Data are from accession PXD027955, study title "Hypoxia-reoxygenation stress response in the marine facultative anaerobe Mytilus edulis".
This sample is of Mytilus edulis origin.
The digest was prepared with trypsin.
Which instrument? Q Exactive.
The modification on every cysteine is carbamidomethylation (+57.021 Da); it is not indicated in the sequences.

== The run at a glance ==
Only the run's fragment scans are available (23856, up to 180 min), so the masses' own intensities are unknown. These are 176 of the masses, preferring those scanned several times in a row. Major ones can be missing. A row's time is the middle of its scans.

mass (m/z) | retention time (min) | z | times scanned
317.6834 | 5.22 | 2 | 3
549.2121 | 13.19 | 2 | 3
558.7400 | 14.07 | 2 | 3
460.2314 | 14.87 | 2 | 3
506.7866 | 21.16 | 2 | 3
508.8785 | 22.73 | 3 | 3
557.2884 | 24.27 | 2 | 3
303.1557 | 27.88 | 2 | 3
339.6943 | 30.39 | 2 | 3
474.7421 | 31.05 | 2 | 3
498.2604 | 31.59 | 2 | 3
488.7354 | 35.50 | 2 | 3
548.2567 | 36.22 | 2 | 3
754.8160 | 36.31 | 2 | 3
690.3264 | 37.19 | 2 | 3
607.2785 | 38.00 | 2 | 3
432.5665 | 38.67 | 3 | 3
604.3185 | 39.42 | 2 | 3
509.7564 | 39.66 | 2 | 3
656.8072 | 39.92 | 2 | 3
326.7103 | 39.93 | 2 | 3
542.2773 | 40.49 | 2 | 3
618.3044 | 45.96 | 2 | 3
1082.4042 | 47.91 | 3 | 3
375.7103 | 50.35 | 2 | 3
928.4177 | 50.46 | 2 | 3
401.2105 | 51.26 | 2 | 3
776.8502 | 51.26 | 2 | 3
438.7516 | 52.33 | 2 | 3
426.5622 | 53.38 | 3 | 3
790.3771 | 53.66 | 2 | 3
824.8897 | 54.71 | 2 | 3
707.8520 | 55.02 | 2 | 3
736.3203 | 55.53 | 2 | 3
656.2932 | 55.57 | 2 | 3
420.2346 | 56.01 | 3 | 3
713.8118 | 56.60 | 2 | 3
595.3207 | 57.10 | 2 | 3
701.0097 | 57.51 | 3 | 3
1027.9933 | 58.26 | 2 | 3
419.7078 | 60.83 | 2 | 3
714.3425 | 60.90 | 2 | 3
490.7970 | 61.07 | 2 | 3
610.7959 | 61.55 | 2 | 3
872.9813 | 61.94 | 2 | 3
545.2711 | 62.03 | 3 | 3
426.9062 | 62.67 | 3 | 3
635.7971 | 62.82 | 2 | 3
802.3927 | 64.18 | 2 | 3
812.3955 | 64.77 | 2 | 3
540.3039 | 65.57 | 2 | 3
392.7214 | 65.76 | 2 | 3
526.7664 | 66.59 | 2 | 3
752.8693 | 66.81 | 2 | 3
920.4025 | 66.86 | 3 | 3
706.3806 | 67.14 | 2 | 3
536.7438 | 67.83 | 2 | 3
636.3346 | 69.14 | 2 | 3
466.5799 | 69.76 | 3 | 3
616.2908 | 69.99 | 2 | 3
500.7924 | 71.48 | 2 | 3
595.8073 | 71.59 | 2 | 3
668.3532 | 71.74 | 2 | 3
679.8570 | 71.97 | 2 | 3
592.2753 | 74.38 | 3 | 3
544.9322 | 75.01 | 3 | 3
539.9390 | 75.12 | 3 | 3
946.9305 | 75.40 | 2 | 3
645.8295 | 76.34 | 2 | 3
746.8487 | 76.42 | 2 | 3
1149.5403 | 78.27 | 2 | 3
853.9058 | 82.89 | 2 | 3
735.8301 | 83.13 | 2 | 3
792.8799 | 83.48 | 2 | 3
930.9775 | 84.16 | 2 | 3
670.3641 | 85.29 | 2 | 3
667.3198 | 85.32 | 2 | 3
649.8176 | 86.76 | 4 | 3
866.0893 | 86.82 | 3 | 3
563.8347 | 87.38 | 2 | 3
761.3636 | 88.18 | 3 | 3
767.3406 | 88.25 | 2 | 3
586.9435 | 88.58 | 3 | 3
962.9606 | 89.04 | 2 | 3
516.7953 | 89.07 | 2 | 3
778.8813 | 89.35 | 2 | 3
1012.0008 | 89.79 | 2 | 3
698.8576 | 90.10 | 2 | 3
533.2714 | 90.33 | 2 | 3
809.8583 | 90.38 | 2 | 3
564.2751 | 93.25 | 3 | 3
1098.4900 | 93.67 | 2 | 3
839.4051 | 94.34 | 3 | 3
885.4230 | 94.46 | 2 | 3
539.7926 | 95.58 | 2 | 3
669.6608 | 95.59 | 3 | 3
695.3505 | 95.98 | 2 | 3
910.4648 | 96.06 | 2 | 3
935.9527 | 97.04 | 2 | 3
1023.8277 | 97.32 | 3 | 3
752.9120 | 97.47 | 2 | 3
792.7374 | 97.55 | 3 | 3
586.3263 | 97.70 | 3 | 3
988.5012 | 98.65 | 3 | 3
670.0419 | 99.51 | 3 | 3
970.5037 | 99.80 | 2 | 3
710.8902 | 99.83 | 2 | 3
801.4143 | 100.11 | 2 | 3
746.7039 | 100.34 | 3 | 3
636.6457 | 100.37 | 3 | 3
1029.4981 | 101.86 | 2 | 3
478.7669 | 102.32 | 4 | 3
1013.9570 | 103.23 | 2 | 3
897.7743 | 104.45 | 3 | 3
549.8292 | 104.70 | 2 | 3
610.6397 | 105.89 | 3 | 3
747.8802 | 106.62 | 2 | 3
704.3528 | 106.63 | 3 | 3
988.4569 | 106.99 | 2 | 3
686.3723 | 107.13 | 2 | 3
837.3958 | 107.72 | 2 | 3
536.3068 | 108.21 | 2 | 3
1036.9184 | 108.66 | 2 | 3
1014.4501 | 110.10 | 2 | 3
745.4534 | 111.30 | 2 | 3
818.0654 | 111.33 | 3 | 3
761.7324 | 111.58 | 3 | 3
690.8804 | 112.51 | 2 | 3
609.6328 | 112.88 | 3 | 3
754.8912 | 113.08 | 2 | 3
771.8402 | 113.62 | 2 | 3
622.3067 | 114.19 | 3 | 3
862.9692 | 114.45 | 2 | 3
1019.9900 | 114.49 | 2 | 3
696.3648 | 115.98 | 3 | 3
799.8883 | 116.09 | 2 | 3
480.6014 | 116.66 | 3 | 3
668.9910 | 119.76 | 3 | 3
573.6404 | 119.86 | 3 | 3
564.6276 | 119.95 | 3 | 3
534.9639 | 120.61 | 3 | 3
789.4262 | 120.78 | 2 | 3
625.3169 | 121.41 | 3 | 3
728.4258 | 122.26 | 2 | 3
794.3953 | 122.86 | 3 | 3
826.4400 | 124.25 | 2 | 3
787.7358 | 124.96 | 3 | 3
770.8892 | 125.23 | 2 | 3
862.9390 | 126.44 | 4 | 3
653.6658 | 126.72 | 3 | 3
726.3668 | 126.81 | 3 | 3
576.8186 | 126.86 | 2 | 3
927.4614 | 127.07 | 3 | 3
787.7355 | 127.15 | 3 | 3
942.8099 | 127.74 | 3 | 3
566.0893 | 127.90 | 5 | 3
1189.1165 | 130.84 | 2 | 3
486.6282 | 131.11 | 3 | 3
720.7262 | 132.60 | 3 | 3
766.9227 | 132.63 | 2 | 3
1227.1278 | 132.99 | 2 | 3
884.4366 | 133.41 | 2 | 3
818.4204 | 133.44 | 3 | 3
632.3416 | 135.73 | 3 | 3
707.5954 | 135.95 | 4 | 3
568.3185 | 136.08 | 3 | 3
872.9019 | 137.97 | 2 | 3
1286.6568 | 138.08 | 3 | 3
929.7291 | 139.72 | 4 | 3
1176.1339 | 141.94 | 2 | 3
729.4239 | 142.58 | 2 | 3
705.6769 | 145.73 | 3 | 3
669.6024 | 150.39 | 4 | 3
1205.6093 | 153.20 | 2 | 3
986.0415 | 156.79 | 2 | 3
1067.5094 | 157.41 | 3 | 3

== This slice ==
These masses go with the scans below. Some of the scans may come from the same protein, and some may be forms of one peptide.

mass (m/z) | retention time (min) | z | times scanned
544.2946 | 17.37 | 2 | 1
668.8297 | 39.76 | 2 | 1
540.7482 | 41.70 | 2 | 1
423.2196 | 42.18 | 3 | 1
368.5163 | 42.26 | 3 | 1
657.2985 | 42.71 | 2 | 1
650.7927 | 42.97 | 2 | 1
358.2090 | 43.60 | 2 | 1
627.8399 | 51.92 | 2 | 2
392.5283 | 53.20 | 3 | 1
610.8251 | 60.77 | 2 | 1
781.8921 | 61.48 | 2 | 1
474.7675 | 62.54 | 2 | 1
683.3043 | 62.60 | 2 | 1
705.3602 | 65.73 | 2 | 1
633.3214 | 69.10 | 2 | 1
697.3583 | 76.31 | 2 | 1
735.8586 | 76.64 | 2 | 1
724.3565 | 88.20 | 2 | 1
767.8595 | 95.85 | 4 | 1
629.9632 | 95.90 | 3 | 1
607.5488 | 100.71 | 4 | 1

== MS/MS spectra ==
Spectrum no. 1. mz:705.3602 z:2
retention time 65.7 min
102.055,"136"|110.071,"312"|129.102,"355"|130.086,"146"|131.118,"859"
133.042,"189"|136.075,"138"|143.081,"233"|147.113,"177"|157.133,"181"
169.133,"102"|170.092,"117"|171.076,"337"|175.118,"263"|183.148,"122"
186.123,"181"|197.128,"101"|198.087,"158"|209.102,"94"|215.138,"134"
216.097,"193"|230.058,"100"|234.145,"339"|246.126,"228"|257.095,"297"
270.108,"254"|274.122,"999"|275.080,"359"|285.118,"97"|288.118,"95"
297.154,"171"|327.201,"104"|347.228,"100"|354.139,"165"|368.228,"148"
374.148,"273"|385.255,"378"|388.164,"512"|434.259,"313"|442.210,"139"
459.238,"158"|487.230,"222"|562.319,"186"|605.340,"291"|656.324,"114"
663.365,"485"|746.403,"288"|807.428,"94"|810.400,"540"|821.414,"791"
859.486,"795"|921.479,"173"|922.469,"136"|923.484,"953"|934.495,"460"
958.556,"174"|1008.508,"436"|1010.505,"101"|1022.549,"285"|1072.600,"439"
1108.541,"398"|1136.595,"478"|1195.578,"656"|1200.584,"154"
Top hit: LCNVLM[+15.9949]TQSLSK
Posterior probability: 99%
Peak identities: 129.10 y1-18, 130.09 y1-17, 133.04 immonium C(cam), 147.11 y1, 234.15 y2, 246.13 a2, 274.12 b2, 327.20 internal NVL, 347.23 y3, 374.15 internal CNV, 388.16 b3, 434.26 y4, 459.24 a4, 487.23 b4, 562.32 y5, 663.37 y6, 746.40 y7-64, 810.40 y7, 859.49 y8-64, 923.48 y8, 958.56 y9-64, 1022.55 y9, 1072.60 y10-64, 1136.60 y10

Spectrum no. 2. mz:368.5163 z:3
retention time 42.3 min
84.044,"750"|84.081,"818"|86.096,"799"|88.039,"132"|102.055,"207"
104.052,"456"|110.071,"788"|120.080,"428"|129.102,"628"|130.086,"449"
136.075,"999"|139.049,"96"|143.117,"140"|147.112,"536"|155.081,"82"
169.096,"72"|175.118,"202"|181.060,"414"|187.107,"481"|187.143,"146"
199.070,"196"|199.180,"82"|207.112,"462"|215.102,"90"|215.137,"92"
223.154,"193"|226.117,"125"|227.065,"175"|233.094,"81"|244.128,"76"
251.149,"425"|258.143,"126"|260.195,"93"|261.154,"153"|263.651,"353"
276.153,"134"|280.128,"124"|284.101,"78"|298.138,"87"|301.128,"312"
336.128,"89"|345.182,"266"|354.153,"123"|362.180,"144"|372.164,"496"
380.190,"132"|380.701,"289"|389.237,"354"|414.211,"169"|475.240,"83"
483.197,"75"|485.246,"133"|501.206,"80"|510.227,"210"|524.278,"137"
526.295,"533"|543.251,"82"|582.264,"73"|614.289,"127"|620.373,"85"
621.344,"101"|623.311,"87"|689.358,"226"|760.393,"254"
Top hit: EDVAYHLEK
Posterior probability: 99%
Peak identities: 84.04 immonium E-18, 84.08 immonium K-17, 86.10 immonium L/I, 88.04 immonium D, 102.06 a1, 110.07 immonium H, 129.10 y1-18, 130.09 y1-17, 136.08 immonium Y, 147.11 y1, 227.07 b2-18, 258.14 y2-18, 263.65 y4^2, 276.15 y2, 345.18 y5^2, 362.18 internal HLE-18, 372.16 internal AYH, 380.19 internal HLE, 380.70 y6^2, 389.24 y3, 414.21 internal YHL, 485.25 internal AYHL, 526.30 y4, 543.25 internal YHLE, 689.36 y5, 760.39 y6

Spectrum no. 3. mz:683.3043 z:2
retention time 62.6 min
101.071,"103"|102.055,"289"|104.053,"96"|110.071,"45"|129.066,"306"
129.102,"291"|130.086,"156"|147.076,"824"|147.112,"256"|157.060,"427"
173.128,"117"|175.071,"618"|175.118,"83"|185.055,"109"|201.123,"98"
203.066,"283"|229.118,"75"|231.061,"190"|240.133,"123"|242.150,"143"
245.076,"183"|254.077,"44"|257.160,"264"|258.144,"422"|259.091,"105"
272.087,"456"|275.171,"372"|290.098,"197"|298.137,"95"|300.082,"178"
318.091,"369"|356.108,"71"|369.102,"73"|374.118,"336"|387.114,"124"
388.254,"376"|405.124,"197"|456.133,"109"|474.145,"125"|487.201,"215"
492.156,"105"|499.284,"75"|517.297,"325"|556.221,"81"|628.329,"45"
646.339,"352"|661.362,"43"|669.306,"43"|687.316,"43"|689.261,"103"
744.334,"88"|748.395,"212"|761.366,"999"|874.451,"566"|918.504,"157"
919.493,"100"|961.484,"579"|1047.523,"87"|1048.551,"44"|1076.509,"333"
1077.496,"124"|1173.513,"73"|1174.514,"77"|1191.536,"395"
Top hit: SSDDSLDEELQK
Posterior probability: 99%
Peak identities: 101.07 immonium Q, 102.06 immonium E, 129.10 y1-18, 130.09 y1-17, 147.08 a2, 147.11 y1, 157.06 b2-18, 173.13 internal SL-28, 175.07 b2, 185.06 internal SD-18, 201.12 internal SL, 203.07 internal SD, 229.12 internal LD, 231.06 internal DD, 242.15 internal LQ, 245.08 internal DE, 257.16 y2-18, 258.14 y2-17, 259.09 internal EE, 272.09 b3-18, 275.17 y2, 290.10 b3, 300.08 internal SDD-18, 318.09 internal SDD, 356.11 internal DEE-18, 374.12 internal DEE, 387.11 b4-18, 388.25 y3, 405.12 b4, 474.15 b5-18, 487.20 internal LDEE, 492.16 b5, 499.28 y4-18, 517.30 y4, 628.33 y5-18, 646.34 y5, 744.33 y6-17, 761.37 y6, 874.45 y7, 961.48 y8, 1076.51 y9, 1174.51 y10-17, 1191.54 y10

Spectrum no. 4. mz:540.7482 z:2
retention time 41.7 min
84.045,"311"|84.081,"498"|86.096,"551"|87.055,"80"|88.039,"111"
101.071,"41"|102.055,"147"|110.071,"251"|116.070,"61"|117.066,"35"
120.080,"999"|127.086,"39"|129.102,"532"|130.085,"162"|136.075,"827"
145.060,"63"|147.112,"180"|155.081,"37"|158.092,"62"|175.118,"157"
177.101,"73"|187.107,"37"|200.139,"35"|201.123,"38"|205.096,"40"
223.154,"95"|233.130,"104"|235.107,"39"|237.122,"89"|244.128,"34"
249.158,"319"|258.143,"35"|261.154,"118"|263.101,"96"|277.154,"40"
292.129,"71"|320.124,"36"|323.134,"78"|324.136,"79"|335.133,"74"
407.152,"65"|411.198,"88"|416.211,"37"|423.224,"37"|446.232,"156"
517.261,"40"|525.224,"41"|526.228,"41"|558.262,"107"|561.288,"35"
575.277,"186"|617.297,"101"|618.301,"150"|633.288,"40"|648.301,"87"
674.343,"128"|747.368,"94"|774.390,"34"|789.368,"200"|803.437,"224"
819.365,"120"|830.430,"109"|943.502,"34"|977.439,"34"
Top hit: SGFDVEGQNK
Posterior probability: 90%
Peak identities: 84.05 immonium E-18, 84.08 immonium K-17, 87.06 immonium N, 88.04 immonium D, 101.07 immonium Q, 102.06 immonium E, 117.07 a2, 120.08 immonium F, 129.10 y1-18, 130.09 y1-17, 145.06 b2, 147.11 y1, 244.13 y2-17, 261.15 y2, 292.13 b3, 320.12 internal GFD, 407.15 b4, 446.23 y4, 575.28 y5, 674.34 y6, 789.37 y7

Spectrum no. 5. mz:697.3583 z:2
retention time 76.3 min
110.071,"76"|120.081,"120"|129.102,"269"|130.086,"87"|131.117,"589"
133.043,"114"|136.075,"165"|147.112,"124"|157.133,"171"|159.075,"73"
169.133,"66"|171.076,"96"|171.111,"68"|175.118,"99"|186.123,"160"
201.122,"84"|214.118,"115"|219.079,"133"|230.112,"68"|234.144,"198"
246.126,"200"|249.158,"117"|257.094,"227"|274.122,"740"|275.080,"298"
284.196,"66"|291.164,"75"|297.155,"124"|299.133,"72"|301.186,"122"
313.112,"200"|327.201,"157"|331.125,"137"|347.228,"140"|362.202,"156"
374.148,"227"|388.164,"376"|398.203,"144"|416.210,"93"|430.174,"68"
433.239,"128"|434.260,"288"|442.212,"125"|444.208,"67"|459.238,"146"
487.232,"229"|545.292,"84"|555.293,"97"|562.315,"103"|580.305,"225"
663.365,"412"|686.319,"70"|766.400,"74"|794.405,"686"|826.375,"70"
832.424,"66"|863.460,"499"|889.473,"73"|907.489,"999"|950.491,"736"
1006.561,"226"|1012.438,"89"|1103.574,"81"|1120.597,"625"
Relative to scan 1, the neutral mass is about 16.00 Da lighter. Shared peaks include scan 1's b3, b4, y1, y2, y3, y4, y5 and y6. Shifted by that mass: scan 1's y7 to 794.41, y8 to 907.49, y9 to 1006.56, y10 to 1120.60.
Top hit: LCNVLMTQSLSK
Posterior probability: 90%
Peak identities: 129.10 y1-18, 130.09 y1-17, 133.04 immonium C(cam), 147.11 y1, 186.12 internal NV-28, 201.12 internal SL, 214.12 internal NV, 230.11 internal TQ, 234.14 y2, 246.13 a2, 274.12 b2, 275.08 internal CN, 327.20 internal NVL, 347.23 y3, 374.15 internal CNV, 388.16 b3, 416.21 internal QSLS, 434.26 y4, 459.24 a4, 487.23 b4, 545.29 y5-17, 562.32 y5, 663.37 y6, 794.41 y7, 889.47 y8-18, 907.49 y8, 1006.56 y9, 1103.57 y10-17, 1120.60 y10

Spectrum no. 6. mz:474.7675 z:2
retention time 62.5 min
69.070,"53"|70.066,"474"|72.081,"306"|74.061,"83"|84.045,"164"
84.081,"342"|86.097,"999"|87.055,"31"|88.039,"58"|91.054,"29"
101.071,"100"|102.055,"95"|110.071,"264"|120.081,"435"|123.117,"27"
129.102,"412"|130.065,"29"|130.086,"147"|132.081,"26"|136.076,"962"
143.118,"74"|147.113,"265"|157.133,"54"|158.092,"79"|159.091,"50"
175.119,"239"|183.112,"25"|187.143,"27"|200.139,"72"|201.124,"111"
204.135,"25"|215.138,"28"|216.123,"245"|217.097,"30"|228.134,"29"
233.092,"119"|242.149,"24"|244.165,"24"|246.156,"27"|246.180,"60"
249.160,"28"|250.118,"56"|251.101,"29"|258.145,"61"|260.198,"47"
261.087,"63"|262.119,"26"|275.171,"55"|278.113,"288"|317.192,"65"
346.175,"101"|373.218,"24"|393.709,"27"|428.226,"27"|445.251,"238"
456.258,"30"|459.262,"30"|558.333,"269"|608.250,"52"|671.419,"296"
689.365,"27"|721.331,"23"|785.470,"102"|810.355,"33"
Top hit: YNLLQAAR
Posterior probability: 99%
Peak identities: 84.05 immonium Q-17, 86.10 immonium L/I, 87.06 immonium N, 101.07 immonium Q, 136.08 immonium Y, 158.09 y1-17, 175.12 y1, 200.14 internal NL-28, 228.13 internal NL, 242.15 internal LQ, 246.16 y2, 250.12 a2, 261.09 b2-17, 278.11 b2, 317.19 y3, 428.23 y4-17, 445.25 y4, 558.33 y5, 671.42 y6

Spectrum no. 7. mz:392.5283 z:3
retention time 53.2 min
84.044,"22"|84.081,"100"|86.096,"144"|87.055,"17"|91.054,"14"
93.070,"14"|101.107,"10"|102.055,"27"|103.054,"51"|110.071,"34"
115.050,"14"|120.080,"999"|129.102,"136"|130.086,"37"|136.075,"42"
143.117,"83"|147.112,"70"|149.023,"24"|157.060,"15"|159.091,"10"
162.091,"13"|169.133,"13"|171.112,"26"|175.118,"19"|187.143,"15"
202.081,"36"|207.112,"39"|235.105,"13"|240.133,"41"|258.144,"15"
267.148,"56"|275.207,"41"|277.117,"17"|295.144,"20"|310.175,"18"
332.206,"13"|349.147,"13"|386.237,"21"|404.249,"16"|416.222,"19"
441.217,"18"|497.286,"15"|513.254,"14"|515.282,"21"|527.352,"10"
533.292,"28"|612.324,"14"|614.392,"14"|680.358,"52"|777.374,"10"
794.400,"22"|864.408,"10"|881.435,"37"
Top hit: FFSNFEEKK
Posterior probability: 99%
Peak identities: 84.04 immonium E-18, 84.08 immonium K-17, 87.06 immonium N, 101.11 immonium K, 102.06 immonium E, 120.08 immonium F, 129.10 y1-18, 130.09 y1-17, 147.11 y1, 202.08 internal SN, 207.11 internal FS-28, 235.11 internal FS, 258.14 y4-18^2, 267.15 y4^2, 275.21 y2, 277.12 internal FE, 295.14 b2, 349.15 internal FSN, 386.24 y3-18, 404.25 y3, 441.22 y7^2, 515.28 y4-18, 533.29 y4, 680.36 y5, 777.37 y6-17, 794.40 y6, 864.41 y7-17, 881.44 y7

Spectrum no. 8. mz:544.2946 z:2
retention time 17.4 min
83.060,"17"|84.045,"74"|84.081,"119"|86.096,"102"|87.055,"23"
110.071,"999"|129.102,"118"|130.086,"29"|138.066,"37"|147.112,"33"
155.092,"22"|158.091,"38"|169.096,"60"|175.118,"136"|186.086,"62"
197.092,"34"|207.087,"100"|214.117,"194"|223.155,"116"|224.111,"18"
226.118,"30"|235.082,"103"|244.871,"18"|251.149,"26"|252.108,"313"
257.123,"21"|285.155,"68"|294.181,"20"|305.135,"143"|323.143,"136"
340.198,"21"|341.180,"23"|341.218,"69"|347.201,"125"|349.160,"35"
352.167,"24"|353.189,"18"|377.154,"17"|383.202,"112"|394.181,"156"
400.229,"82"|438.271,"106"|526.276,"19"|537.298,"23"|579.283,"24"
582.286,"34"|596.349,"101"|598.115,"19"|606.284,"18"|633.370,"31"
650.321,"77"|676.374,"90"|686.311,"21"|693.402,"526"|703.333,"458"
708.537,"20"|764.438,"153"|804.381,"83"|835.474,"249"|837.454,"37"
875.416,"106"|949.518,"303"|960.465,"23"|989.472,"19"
Top hit: HNAAPPVPQR with an M+1 precursor
Posterior probability: 90%
Peak identities: 84.05 immonium Q-17, 87.06 immonium N, 110.07 immonium H, 158.09 y1-17, 169.10 internal AP, 175.12 y1, 186.09 internal NA, 224.11 a2, 226.12 internal PQ, 235.08 b2-17, 252.11 b2, 257.12 internal NAA, 294.18 internal PPV, 305.14 b3-18, 323.14 b3, 347.20 y6^2, 377.15 b4-17, 383.20 y3-17, 394.18 b4, 400.23 y3, 596.35 y5, 676.37 y6-17, 693.40 y6, 764.44 y7, 835.47 y8, 949.52 y9

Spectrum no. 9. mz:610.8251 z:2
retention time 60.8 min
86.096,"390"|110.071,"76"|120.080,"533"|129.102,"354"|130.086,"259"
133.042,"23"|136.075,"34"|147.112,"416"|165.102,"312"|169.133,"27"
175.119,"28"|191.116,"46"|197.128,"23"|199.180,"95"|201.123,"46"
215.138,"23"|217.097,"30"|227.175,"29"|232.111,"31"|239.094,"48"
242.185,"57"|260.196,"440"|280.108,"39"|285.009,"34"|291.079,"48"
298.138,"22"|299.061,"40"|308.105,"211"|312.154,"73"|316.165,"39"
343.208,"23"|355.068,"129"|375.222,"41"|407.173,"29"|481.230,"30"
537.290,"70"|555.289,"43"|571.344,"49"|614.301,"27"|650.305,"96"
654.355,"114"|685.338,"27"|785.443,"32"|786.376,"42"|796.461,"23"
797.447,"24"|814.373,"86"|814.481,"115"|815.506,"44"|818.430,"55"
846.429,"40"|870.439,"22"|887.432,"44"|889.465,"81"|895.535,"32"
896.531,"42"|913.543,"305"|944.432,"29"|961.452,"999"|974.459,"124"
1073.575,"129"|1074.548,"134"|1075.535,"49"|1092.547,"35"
Top hit: FCVSRPVDLK
Posterior probability: 99%
Peak identities: 86.10 immonium L/I, 120.08 immonium F, 129.10 y1-18, 130.09 y1-17, 133.04 immonium C(cam), 147.11 y1, 169.13 internal PV-28, 197.13 internal PV, 242.19 y2-18, 260.20 y2, 280.11 a2, 308.11 b2, 312.15 internal PVD, 343.21 internal VSR, 375.22 y3, 407.17 b3, 481.23 b8^2, 537.29 y9^2, 571.34 y5, 650.31 b5, 796.46 y7-18, 797.45 y7-17, 814.48 y7, 818.43 a7, 846.43 b7, 895.54 y8-18, 913.54 y8, 944.43 b8-17, 961.45 b8, 1073.58 y9
Apparently also in the isolation window: IIESVDSISTTASSHQR, charge 3, m/z 610.98; its peaks: 175.12 y1, 227.18 b2, 614.30 y5, 685.34 y6, 887.43 y8, 974.46 y9

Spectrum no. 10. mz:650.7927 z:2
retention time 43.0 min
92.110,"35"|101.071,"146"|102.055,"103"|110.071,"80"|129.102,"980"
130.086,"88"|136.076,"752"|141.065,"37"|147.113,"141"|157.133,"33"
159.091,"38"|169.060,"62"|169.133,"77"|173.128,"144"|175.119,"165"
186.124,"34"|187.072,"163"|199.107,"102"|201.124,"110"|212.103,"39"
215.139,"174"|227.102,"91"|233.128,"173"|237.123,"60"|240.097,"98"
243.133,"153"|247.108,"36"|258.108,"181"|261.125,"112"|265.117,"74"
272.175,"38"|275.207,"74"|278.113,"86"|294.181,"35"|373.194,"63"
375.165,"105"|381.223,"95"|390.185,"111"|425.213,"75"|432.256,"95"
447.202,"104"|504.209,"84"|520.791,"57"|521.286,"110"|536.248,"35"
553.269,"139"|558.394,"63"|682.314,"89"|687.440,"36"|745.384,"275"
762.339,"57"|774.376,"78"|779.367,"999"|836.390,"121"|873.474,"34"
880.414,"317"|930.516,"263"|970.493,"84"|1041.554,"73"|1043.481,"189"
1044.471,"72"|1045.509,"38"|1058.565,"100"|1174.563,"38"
Top hit: EGAYTPEQSYR
Posterior probability: 99%
Peak identities: 101.07 immonium Q, 102.06 a1, 136.08 immonium Y, 169.06 b2-18, 175.12 y1, 187.07 b2, 199.11 internal TP, 227.10 internal PE, 237.12 internal YT-28, 240.10 b3-18, 247.11 internal YT-18, 258.11 b3, 265.12 internal YT, 390.19 y6^2, 425.21 y3, 504.21 b5-18, 536.25 y4-17, 553.27 y4, 682.31 y5, 762.34 y6-17, 779.37 y6, 880.41 y7, 1043.48 y8

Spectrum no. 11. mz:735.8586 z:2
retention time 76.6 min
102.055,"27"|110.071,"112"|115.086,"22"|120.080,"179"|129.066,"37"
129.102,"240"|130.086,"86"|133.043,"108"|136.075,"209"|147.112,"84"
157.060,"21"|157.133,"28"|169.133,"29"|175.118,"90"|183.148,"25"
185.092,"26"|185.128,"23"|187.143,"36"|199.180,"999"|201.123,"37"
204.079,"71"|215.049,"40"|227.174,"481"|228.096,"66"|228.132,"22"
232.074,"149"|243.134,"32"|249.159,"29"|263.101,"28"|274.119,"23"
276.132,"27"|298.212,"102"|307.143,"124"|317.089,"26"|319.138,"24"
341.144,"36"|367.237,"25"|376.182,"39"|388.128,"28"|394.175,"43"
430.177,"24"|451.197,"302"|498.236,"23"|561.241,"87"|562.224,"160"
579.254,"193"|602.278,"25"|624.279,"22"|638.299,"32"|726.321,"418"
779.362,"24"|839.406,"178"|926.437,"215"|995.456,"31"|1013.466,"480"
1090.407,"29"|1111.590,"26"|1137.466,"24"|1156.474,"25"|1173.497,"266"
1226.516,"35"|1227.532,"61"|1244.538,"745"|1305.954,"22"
Top hit: LIACSSLFQGSCK
Posterior probability: 99%
Peak identities: 120.08 immonium F, 129.10 y1-18, 130.09 y1-17, 133.04 immonium C(cam), 147.11 y1, 157.13 internal IA-28, 185.13 internal IA, 199.18 a2, 201.12 internal SL, 204.08 internal AC-28, 227.17 b2, 232.07 internal AC, 276.13 internal FQ, 298.21 b3, 307.14 y2, 394.18 y3, 451.20 y4, 498.24 y9-18^2, 561.24 y5-18, 562.22 y5-17, 579.25 y5, 726.32 y6, 839.41 y7, 926.44 y8, 995.46 y9-18, 1013.47 y9, 1156.47 y10-17, 1173.50 y10, 1226.52 y11-18, 1244.54 y11

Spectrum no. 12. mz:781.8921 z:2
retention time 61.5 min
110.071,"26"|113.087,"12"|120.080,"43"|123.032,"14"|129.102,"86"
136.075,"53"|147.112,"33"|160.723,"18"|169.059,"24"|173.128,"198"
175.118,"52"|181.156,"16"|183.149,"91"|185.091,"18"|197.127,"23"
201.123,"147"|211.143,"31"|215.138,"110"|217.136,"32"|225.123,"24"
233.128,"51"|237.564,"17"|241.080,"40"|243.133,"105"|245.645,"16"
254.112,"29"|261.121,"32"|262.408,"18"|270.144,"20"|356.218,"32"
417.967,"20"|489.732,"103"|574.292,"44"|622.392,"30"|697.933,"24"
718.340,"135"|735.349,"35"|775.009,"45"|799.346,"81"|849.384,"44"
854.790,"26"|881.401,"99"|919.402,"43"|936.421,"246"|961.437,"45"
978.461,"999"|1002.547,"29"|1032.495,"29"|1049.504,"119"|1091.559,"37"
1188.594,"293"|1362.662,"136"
Top hit: no peptide assigned

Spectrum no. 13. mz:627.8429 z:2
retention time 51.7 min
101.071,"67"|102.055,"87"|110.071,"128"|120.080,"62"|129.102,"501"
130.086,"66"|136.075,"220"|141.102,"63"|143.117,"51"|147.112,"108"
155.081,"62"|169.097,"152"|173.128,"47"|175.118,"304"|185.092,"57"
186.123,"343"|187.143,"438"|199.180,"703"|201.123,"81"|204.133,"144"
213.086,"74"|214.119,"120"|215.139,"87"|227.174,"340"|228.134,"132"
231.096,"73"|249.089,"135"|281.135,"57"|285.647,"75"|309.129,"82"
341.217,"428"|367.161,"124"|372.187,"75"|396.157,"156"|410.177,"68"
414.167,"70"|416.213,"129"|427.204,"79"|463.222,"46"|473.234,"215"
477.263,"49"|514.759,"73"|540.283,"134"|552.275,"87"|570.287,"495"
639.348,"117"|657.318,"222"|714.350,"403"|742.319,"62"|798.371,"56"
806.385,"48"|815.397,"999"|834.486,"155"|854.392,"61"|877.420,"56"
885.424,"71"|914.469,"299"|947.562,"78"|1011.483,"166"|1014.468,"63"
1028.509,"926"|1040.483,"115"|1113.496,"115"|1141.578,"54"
Top hit: IINVTSSLHDR
Posterior probability: 99%
Peak identities: 110.07 immonium H, 173.13 internal VT-28, 175.12 y1, 186.12 internal NV-28, 199.18 a2, 201.12 internal VT, 214.12 internal NV, 227.17 b2, 228.13 internal IN, 341.22 b3, 410.18 y3-17, 427.20 y3, 514.76 y9^2, 540.28 y4, 714.35 y6, 798.37 y7-17, 815.40 y7, 914.47 y8, 1011.48 y9-17, 1028.51 y9

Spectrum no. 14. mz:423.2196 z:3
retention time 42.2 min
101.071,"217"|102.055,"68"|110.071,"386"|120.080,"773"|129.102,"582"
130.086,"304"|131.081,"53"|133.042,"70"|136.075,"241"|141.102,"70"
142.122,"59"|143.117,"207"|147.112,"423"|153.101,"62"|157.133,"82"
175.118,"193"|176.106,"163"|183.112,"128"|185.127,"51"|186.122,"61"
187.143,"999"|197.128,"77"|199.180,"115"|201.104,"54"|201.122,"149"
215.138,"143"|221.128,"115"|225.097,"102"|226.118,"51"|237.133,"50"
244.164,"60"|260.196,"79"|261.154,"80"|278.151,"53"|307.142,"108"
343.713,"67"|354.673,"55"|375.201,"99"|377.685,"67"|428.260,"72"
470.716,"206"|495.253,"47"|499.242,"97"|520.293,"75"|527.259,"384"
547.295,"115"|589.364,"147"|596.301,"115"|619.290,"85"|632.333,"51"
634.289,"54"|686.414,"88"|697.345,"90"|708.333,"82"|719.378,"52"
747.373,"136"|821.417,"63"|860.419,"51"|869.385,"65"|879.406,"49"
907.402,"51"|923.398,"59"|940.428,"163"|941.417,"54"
Top hit: TLLADRYQCK
Posterior probability: 99%
Peak identities: 101.07 immonium Q, 129.10 y1-18, 130.09 y1-17, 133.04 immonium C(cam), 136.08 immonium Y, 147.11 y1, 187.14 a2, 197.13 b2-18, 215.14 b2, 307.14 y2, 377.69 y5^2, 470.72 y7^2, 527.26 y8^2, 869.39 y6, 923.40 y7-17, 940.43 y7

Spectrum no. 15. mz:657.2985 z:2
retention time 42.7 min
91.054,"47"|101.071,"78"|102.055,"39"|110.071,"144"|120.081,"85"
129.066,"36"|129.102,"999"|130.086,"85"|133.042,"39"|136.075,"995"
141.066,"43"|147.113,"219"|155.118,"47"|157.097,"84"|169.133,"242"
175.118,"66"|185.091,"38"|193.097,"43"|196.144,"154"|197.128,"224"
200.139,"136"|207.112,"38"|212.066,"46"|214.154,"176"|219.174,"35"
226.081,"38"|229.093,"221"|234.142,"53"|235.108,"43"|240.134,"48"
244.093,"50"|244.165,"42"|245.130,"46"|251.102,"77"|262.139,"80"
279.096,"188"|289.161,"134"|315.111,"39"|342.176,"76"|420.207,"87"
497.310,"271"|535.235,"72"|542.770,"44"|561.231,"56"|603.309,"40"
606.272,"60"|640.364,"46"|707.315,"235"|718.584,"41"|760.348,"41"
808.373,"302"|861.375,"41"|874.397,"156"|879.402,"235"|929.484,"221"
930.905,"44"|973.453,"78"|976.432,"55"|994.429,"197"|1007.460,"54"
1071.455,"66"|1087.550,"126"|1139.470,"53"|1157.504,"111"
Top hit: GVYDATTADSADK
Posterior probability: 99%
Peak identities: 129.10 a2, 130.09 y1-17, 136.08 immonium Y, 147.11 y1, 157.10 b2, 251.10 internal YD-28, 262.14 y2, 279.10 internal YD, 420.21 y4, 535.24 y5, 606.27 y6, 707.32 y7, 808.37 y8, 879.40 y9, 994.43 y10

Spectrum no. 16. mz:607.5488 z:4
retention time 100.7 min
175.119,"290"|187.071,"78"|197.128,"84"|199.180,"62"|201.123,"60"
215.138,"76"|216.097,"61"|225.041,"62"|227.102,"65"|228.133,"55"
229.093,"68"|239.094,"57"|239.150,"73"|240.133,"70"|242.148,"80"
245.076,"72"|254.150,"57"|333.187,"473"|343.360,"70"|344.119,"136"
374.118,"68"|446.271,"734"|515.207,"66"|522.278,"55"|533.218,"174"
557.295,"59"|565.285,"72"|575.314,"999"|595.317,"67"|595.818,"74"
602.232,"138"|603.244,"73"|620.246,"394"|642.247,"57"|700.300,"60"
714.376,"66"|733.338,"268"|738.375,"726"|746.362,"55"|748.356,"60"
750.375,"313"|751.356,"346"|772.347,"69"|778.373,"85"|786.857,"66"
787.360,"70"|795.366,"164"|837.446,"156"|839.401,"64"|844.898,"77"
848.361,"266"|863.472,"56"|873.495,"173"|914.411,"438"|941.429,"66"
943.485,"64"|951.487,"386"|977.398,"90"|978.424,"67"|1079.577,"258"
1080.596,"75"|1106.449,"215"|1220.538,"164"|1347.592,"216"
Top hit: KSSDDSLDEELQKNVYELSAR with an M+1 precursor
Posterior probability: 99%
Peak identities: 175.12 y1, 201.12 internal SL, 242.15 internal LQ, 245.08 internal DE, 333.19 y3, 374.12 internal DEE, 446.27 y4, 515.21 b5-18, 533.22 b5, 557.30 y5-18, 565.29 y14^3, 575.31 y5, 595.32 y10-18^2, 595.82 y10-17^2, 602.23 b6-18, 620.25 b6, 733.34 b7, 738.38 y6, 751.36 b20^3, 786.86 b14-17^2, 787.36 b14-17^2 13C, 795.37 b14^2, 837.45 y7, 844.90 b15^2, 848.36 b8, 951.49 y8, 977.40 b9, 1079.58 y9, 1106.45 b10, 1347.59 b12

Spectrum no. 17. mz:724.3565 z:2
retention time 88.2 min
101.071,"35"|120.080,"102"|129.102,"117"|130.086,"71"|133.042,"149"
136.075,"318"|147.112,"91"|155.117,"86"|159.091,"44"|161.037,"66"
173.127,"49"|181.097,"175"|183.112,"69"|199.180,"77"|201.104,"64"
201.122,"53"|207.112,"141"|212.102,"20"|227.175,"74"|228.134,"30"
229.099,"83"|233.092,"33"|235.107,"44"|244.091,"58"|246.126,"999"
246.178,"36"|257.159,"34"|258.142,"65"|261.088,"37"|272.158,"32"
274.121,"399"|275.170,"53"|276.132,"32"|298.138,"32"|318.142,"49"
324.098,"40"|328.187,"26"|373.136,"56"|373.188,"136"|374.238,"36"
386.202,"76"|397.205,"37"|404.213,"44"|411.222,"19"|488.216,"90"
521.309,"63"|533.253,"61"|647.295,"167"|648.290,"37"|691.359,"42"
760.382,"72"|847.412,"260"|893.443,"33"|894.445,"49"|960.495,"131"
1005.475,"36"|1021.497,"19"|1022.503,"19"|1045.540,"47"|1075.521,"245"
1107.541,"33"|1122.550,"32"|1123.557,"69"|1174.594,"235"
Top hit: CLVDLSINEEQK
Posterior probability: 99%
Peak identities: 101.07 immonium Q, 129.10 y1-18, 130.09 y1-17, 133.04 a1, 147.11 y1, 173.13 internal LS-28, 183.11 internal LS-18, 201.12 internal LS, 228.13 internal IN, 244.09 internal NE, 246.13 a2, 257.16 y2-18, 258.14 y2-17, 274.12 b2, 275.17 y2, 328.19 internal LVD, 373.14 internal NEE, 373.19 b3, 386.20 y3-18, 404.21 y3, 488.22 b4, 533.25 y4, 647.30 y5, 760.38 y6, 847.41 y7, 960.50 y8, 1075.52 y9, 1174.59 y10

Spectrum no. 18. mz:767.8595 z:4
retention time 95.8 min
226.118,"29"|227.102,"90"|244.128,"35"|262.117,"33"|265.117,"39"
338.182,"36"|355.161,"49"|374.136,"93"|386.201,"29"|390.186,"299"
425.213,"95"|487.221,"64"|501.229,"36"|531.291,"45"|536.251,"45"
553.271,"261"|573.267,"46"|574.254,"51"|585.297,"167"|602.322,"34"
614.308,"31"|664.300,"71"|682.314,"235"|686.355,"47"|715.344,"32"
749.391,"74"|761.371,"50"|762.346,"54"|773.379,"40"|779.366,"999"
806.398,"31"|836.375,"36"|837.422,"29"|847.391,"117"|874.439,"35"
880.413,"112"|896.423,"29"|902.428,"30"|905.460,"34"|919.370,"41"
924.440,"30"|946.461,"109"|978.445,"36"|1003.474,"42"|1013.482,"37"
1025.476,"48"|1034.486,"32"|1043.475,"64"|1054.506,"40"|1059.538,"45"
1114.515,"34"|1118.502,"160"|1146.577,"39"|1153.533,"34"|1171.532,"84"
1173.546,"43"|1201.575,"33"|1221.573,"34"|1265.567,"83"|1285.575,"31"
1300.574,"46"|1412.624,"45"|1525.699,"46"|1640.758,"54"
Against scan 10, the neutral mass is about 1767.84 Da heavier. Recurring here: that scan's y3, y4, y5, y6, y6^2, y7 and y8.
Top hit: KAPEM[+15.9949]LSTEDFFLDKEGAYTPEQSYR
Posterior probability: 99%
Peak identities: 227.10 internal PE, 244.13 internal DK, 265.12 internal YT, 338.18 y2, 355.16 internal PEQ, 374.14 internal PEM[+15.9949], 386.20 internal KEGA, 390.19 y6^2, 425.21 y3, 487.22 internal PEM[+15.9949]L, 536.25 y4-17, 553.27 y4, 573.27 b5, 574.25 internal PEM[+15.9949]LS, 664.30 y5-18, 682.31 y5, 686.36 b6, 762.35 y6-17, 773.38 b7, 779.37 y6, 874.44 b8, 880.41 y7, 902.43 y15^2, 1003.47 b9, 1013.48 b18^2, 1025.48 y8-18, 1043.48 y8, 1054.51 b10-64, 1114.52 y9, 1118.50 b10, 1153.53 y10-18, 1171.53 y10, 1201.58 b11-64, 1265.57 b11, 1300.57 y11, 1412.62 b12, 1640.76 b14

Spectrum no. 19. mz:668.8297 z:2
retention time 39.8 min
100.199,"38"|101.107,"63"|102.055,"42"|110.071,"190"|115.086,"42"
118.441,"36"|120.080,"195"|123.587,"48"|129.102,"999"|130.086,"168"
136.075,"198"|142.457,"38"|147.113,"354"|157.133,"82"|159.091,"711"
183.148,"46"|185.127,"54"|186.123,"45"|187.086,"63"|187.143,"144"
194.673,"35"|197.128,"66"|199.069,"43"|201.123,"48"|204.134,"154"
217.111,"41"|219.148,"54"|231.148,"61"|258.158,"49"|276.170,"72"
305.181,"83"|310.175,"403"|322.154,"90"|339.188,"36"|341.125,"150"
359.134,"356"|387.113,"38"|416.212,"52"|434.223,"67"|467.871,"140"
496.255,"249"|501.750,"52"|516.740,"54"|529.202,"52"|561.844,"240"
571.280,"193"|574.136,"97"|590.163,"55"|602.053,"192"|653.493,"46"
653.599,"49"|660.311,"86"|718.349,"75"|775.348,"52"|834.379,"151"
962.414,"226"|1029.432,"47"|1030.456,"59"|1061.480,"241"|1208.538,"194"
Top hit: KFVEDFHETGK
Posterior probability: 99%
Peak identities: 101.11 a1, 102.06 immonium E, 110.07 immonium H, 120.08 immonium F, 129.10 y1-18, 130.09 y1-17, 147.11 y1, 186.12 y2-18, 204.13 y2, 258.16 b2-18, 276.17 b2, 305.18 y3, 416.21 y4-18, 434.22 y4, 516.74 b8^2, 529.20 internal EDFH, 571.28 y5, 660.31 p-17^2, 718.35 y6, 962.41 y8, 1061.48 y9

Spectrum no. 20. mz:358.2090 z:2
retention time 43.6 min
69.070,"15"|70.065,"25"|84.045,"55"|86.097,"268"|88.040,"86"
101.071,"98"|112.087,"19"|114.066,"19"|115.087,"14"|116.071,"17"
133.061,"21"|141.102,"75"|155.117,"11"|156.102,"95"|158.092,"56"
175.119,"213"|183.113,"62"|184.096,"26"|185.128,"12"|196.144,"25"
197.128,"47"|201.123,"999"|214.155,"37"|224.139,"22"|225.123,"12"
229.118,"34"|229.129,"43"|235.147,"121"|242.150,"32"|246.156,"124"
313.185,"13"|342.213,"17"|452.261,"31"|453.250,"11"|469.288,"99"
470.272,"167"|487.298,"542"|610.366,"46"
Top hit: no confident match

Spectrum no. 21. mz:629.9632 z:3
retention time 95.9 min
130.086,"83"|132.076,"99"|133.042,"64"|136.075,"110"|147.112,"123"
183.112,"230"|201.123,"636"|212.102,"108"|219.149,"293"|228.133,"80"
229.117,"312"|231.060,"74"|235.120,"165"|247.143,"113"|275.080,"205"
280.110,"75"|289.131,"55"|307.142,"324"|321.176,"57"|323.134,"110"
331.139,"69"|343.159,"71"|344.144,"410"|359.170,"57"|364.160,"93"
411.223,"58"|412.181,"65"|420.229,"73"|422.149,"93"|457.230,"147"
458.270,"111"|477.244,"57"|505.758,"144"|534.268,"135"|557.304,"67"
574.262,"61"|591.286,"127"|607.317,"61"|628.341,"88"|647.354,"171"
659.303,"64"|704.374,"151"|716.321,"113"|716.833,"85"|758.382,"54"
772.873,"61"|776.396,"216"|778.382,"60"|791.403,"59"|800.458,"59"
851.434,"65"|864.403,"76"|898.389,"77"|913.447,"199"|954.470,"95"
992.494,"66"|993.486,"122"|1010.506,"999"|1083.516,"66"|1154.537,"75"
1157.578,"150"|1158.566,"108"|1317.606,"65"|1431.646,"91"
Top hit: LDDINCFPHELNLCK
Posterior probability: 99%
Peak identities: 130.09 y1-17, 133.04 immonium C(cam), 147.11 y1, 201.12 a2, 228.13 internal IN, 229.12 b2, 231.06 internal DD, 235.12 internal PH, 275.08 internal NC, 289.13 y2-18, 307.14 y2, 343.16 internal DIN, 344.14 b3, 364.16 internal PHE, 420.23 y3, 422.15 internal NCF, 457.23 b4, 477.24 internal PHEL, 505.76 y8^2, 534.27 y4, 591.29 internal PHELN, 647.35 y5, 659.30 y10^2, 704.37 internal PHELNL, 716.32 y11^2, 758.38 y6-18, 772.87 y12^2, 776.40 y6, 913.45 y7, 992.49 y8-18, 993.49 y8-17, 1010.51 y8, 1157.58 y9, 1317.61 y10, 1431.65 y11

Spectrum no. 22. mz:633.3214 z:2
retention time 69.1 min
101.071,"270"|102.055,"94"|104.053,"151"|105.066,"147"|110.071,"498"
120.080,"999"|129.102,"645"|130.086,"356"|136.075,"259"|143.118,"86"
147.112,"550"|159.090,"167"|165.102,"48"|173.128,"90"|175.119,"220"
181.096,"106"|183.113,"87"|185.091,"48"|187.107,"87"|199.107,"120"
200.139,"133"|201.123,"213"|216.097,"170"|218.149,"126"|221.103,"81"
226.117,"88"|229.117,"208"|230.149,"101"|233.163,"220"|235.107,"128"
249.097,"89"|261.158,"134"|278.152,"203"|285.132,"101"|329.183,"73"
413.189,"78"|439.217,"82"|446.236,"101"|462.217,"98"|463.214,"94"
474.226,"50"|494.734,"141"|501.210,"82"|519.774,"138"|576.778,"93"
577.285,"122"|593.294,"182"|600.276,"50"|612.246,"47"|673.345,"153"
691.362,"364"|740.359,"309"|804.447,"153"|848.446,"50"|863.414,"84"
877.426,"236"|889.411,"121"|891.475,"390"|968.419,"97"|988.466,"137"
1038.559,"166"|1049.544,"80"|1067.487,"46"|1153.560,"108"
Top hit: LFQHFSEVMK
Posterior probability: 99%
Peak identities: 101.07 immonium Q, 102.06 immonium E, 104.05 immonium M, 110.07 immonium H, 120.08 immonium F, 129.10 y1-18, 130.09 y1-17, 147.11 y1, 201.12 internal EV-28, 229.12 internal EV, 233.16 a2, 235.11 internal FS, 261.16 b2, 278.15 y2, 285.13 internal HF, 413.19 internal FQH, 439.22 y7^2, 463.21 internal FSEV, 494.73 y8-17^2, 501.21 internal HFSE, 576.78 y9^2, 577.29 y9^2 13C, 593.29 y5, 673.35 b5, 740.36 y6, 877.43 y7, 889.41 b7, 988.47 y8-17

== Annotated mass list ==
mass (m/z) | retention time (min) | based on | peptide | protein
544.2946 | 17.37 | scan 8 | HNAAPPVPQR with an M+1 precursor | -
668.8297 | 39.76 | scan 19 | KFVEDFHETGK | Uncharacterized protein (A0A8S3QXK3)
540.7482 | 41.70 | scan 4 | SGFDVEGQNK | Kinesin-like KIF1-type domain-containing protein (A0A8S3R3X3)
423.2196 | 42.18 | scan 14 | TLLADRYQCK | COL6A (A0A8S3UXN4)
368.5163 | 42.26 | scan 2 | EDVAYHLEK | COL6A (A0A8S3UXN4)
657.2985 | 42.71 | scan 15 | GVYDATTADSADK | Kinesin-like KIF1-type domain-containing protein (A0A8S3R3X3)
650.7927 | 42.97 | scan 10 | EGAYTPEQSYR | Uncharacterized protein (A0A8S3QXK3)
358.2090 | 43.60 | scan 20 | unknown | -
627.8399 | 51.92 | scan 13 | IINVTSSLHDR | Uncharacterized protein (A0A8S3QXK3)
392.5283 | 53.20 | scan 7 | FFSNFEEKK | Uncharacterized protein (A0A8S3QXK3)
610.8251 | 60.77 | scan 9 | FCVSRPVDLK | CYTB
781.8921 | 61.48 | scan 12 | unknown | -
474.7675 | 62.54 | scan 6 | YNLLQAAR | PLXNA (A0A8S3PPB3)
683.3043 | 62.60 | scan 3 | SSDDSLDEELQK | Uncharacterized protein (A0A8S3QXK3)
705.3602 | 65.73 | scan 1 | LCNVLM[+15.9949]TQSLSK | Uncharacterized protein (A0A8S3QXK3)
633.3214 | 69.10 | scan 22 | LFQHFSEVMK | COL6A (A0A8S3UXN4)
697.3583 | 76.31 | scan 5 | LCNVLMTQSLSK | Uncharacterized protein (A0A8S3QXK3)
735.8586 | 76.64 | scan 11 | LIACSSLFQGSCK | PLXNA (A0A8S3PPB3)
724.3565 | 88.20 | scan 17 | CLVDLSINEEQK | Uncharacterized protein (A0A8S3QXK3)
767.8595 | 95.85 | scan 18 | KAPEM[+15.9949]LSTEDFFLDKEGAYTPEQSYR | Uncharacterized protein (A0A8S3QXK3)
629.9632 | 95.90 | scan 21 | LDDINCFPHELNLCK | PLXNA (A0A8S3PPB3)
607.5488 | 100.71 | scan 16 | KSSDDSLDEELQKNVYELSAR with an M+1 precursor | Uncharacterized protein (A0A8S3QXK3)

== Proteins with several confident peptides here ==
- Scans 1, 3, 5, 7, 10, 13, 16, 17, 18 and 19: 9 peptides of Uncharacterized protein (MEDL_12583, A0A8S3QXK3). These scans cover residues 85-95, 152-162, 168-193, 197-208, 268-279 and 285-313 of its 446 residues.
- Scans 2, 14 and 22: 3 peptides of COL6A (MEDL_61672, A0A8S3UXN4). These scans cover residues 116-125, 182-190 and 378-387 of its 2657 residues.
- Scans 4 and 15: 2 peptides of Kinesin-like KIF1-type domain-containing protein (MEDL_16480, A0A8S3R3X3). These scans cover residues 157-166 and 507-519 of its 576 residues.
- Scans 6, 11 and 21: 3 peptides of PLXNA (MEDL_1027, A0A8S3PPB3). These scans cover residues 73-87, 108-120 and 281-288 of its 463 residues.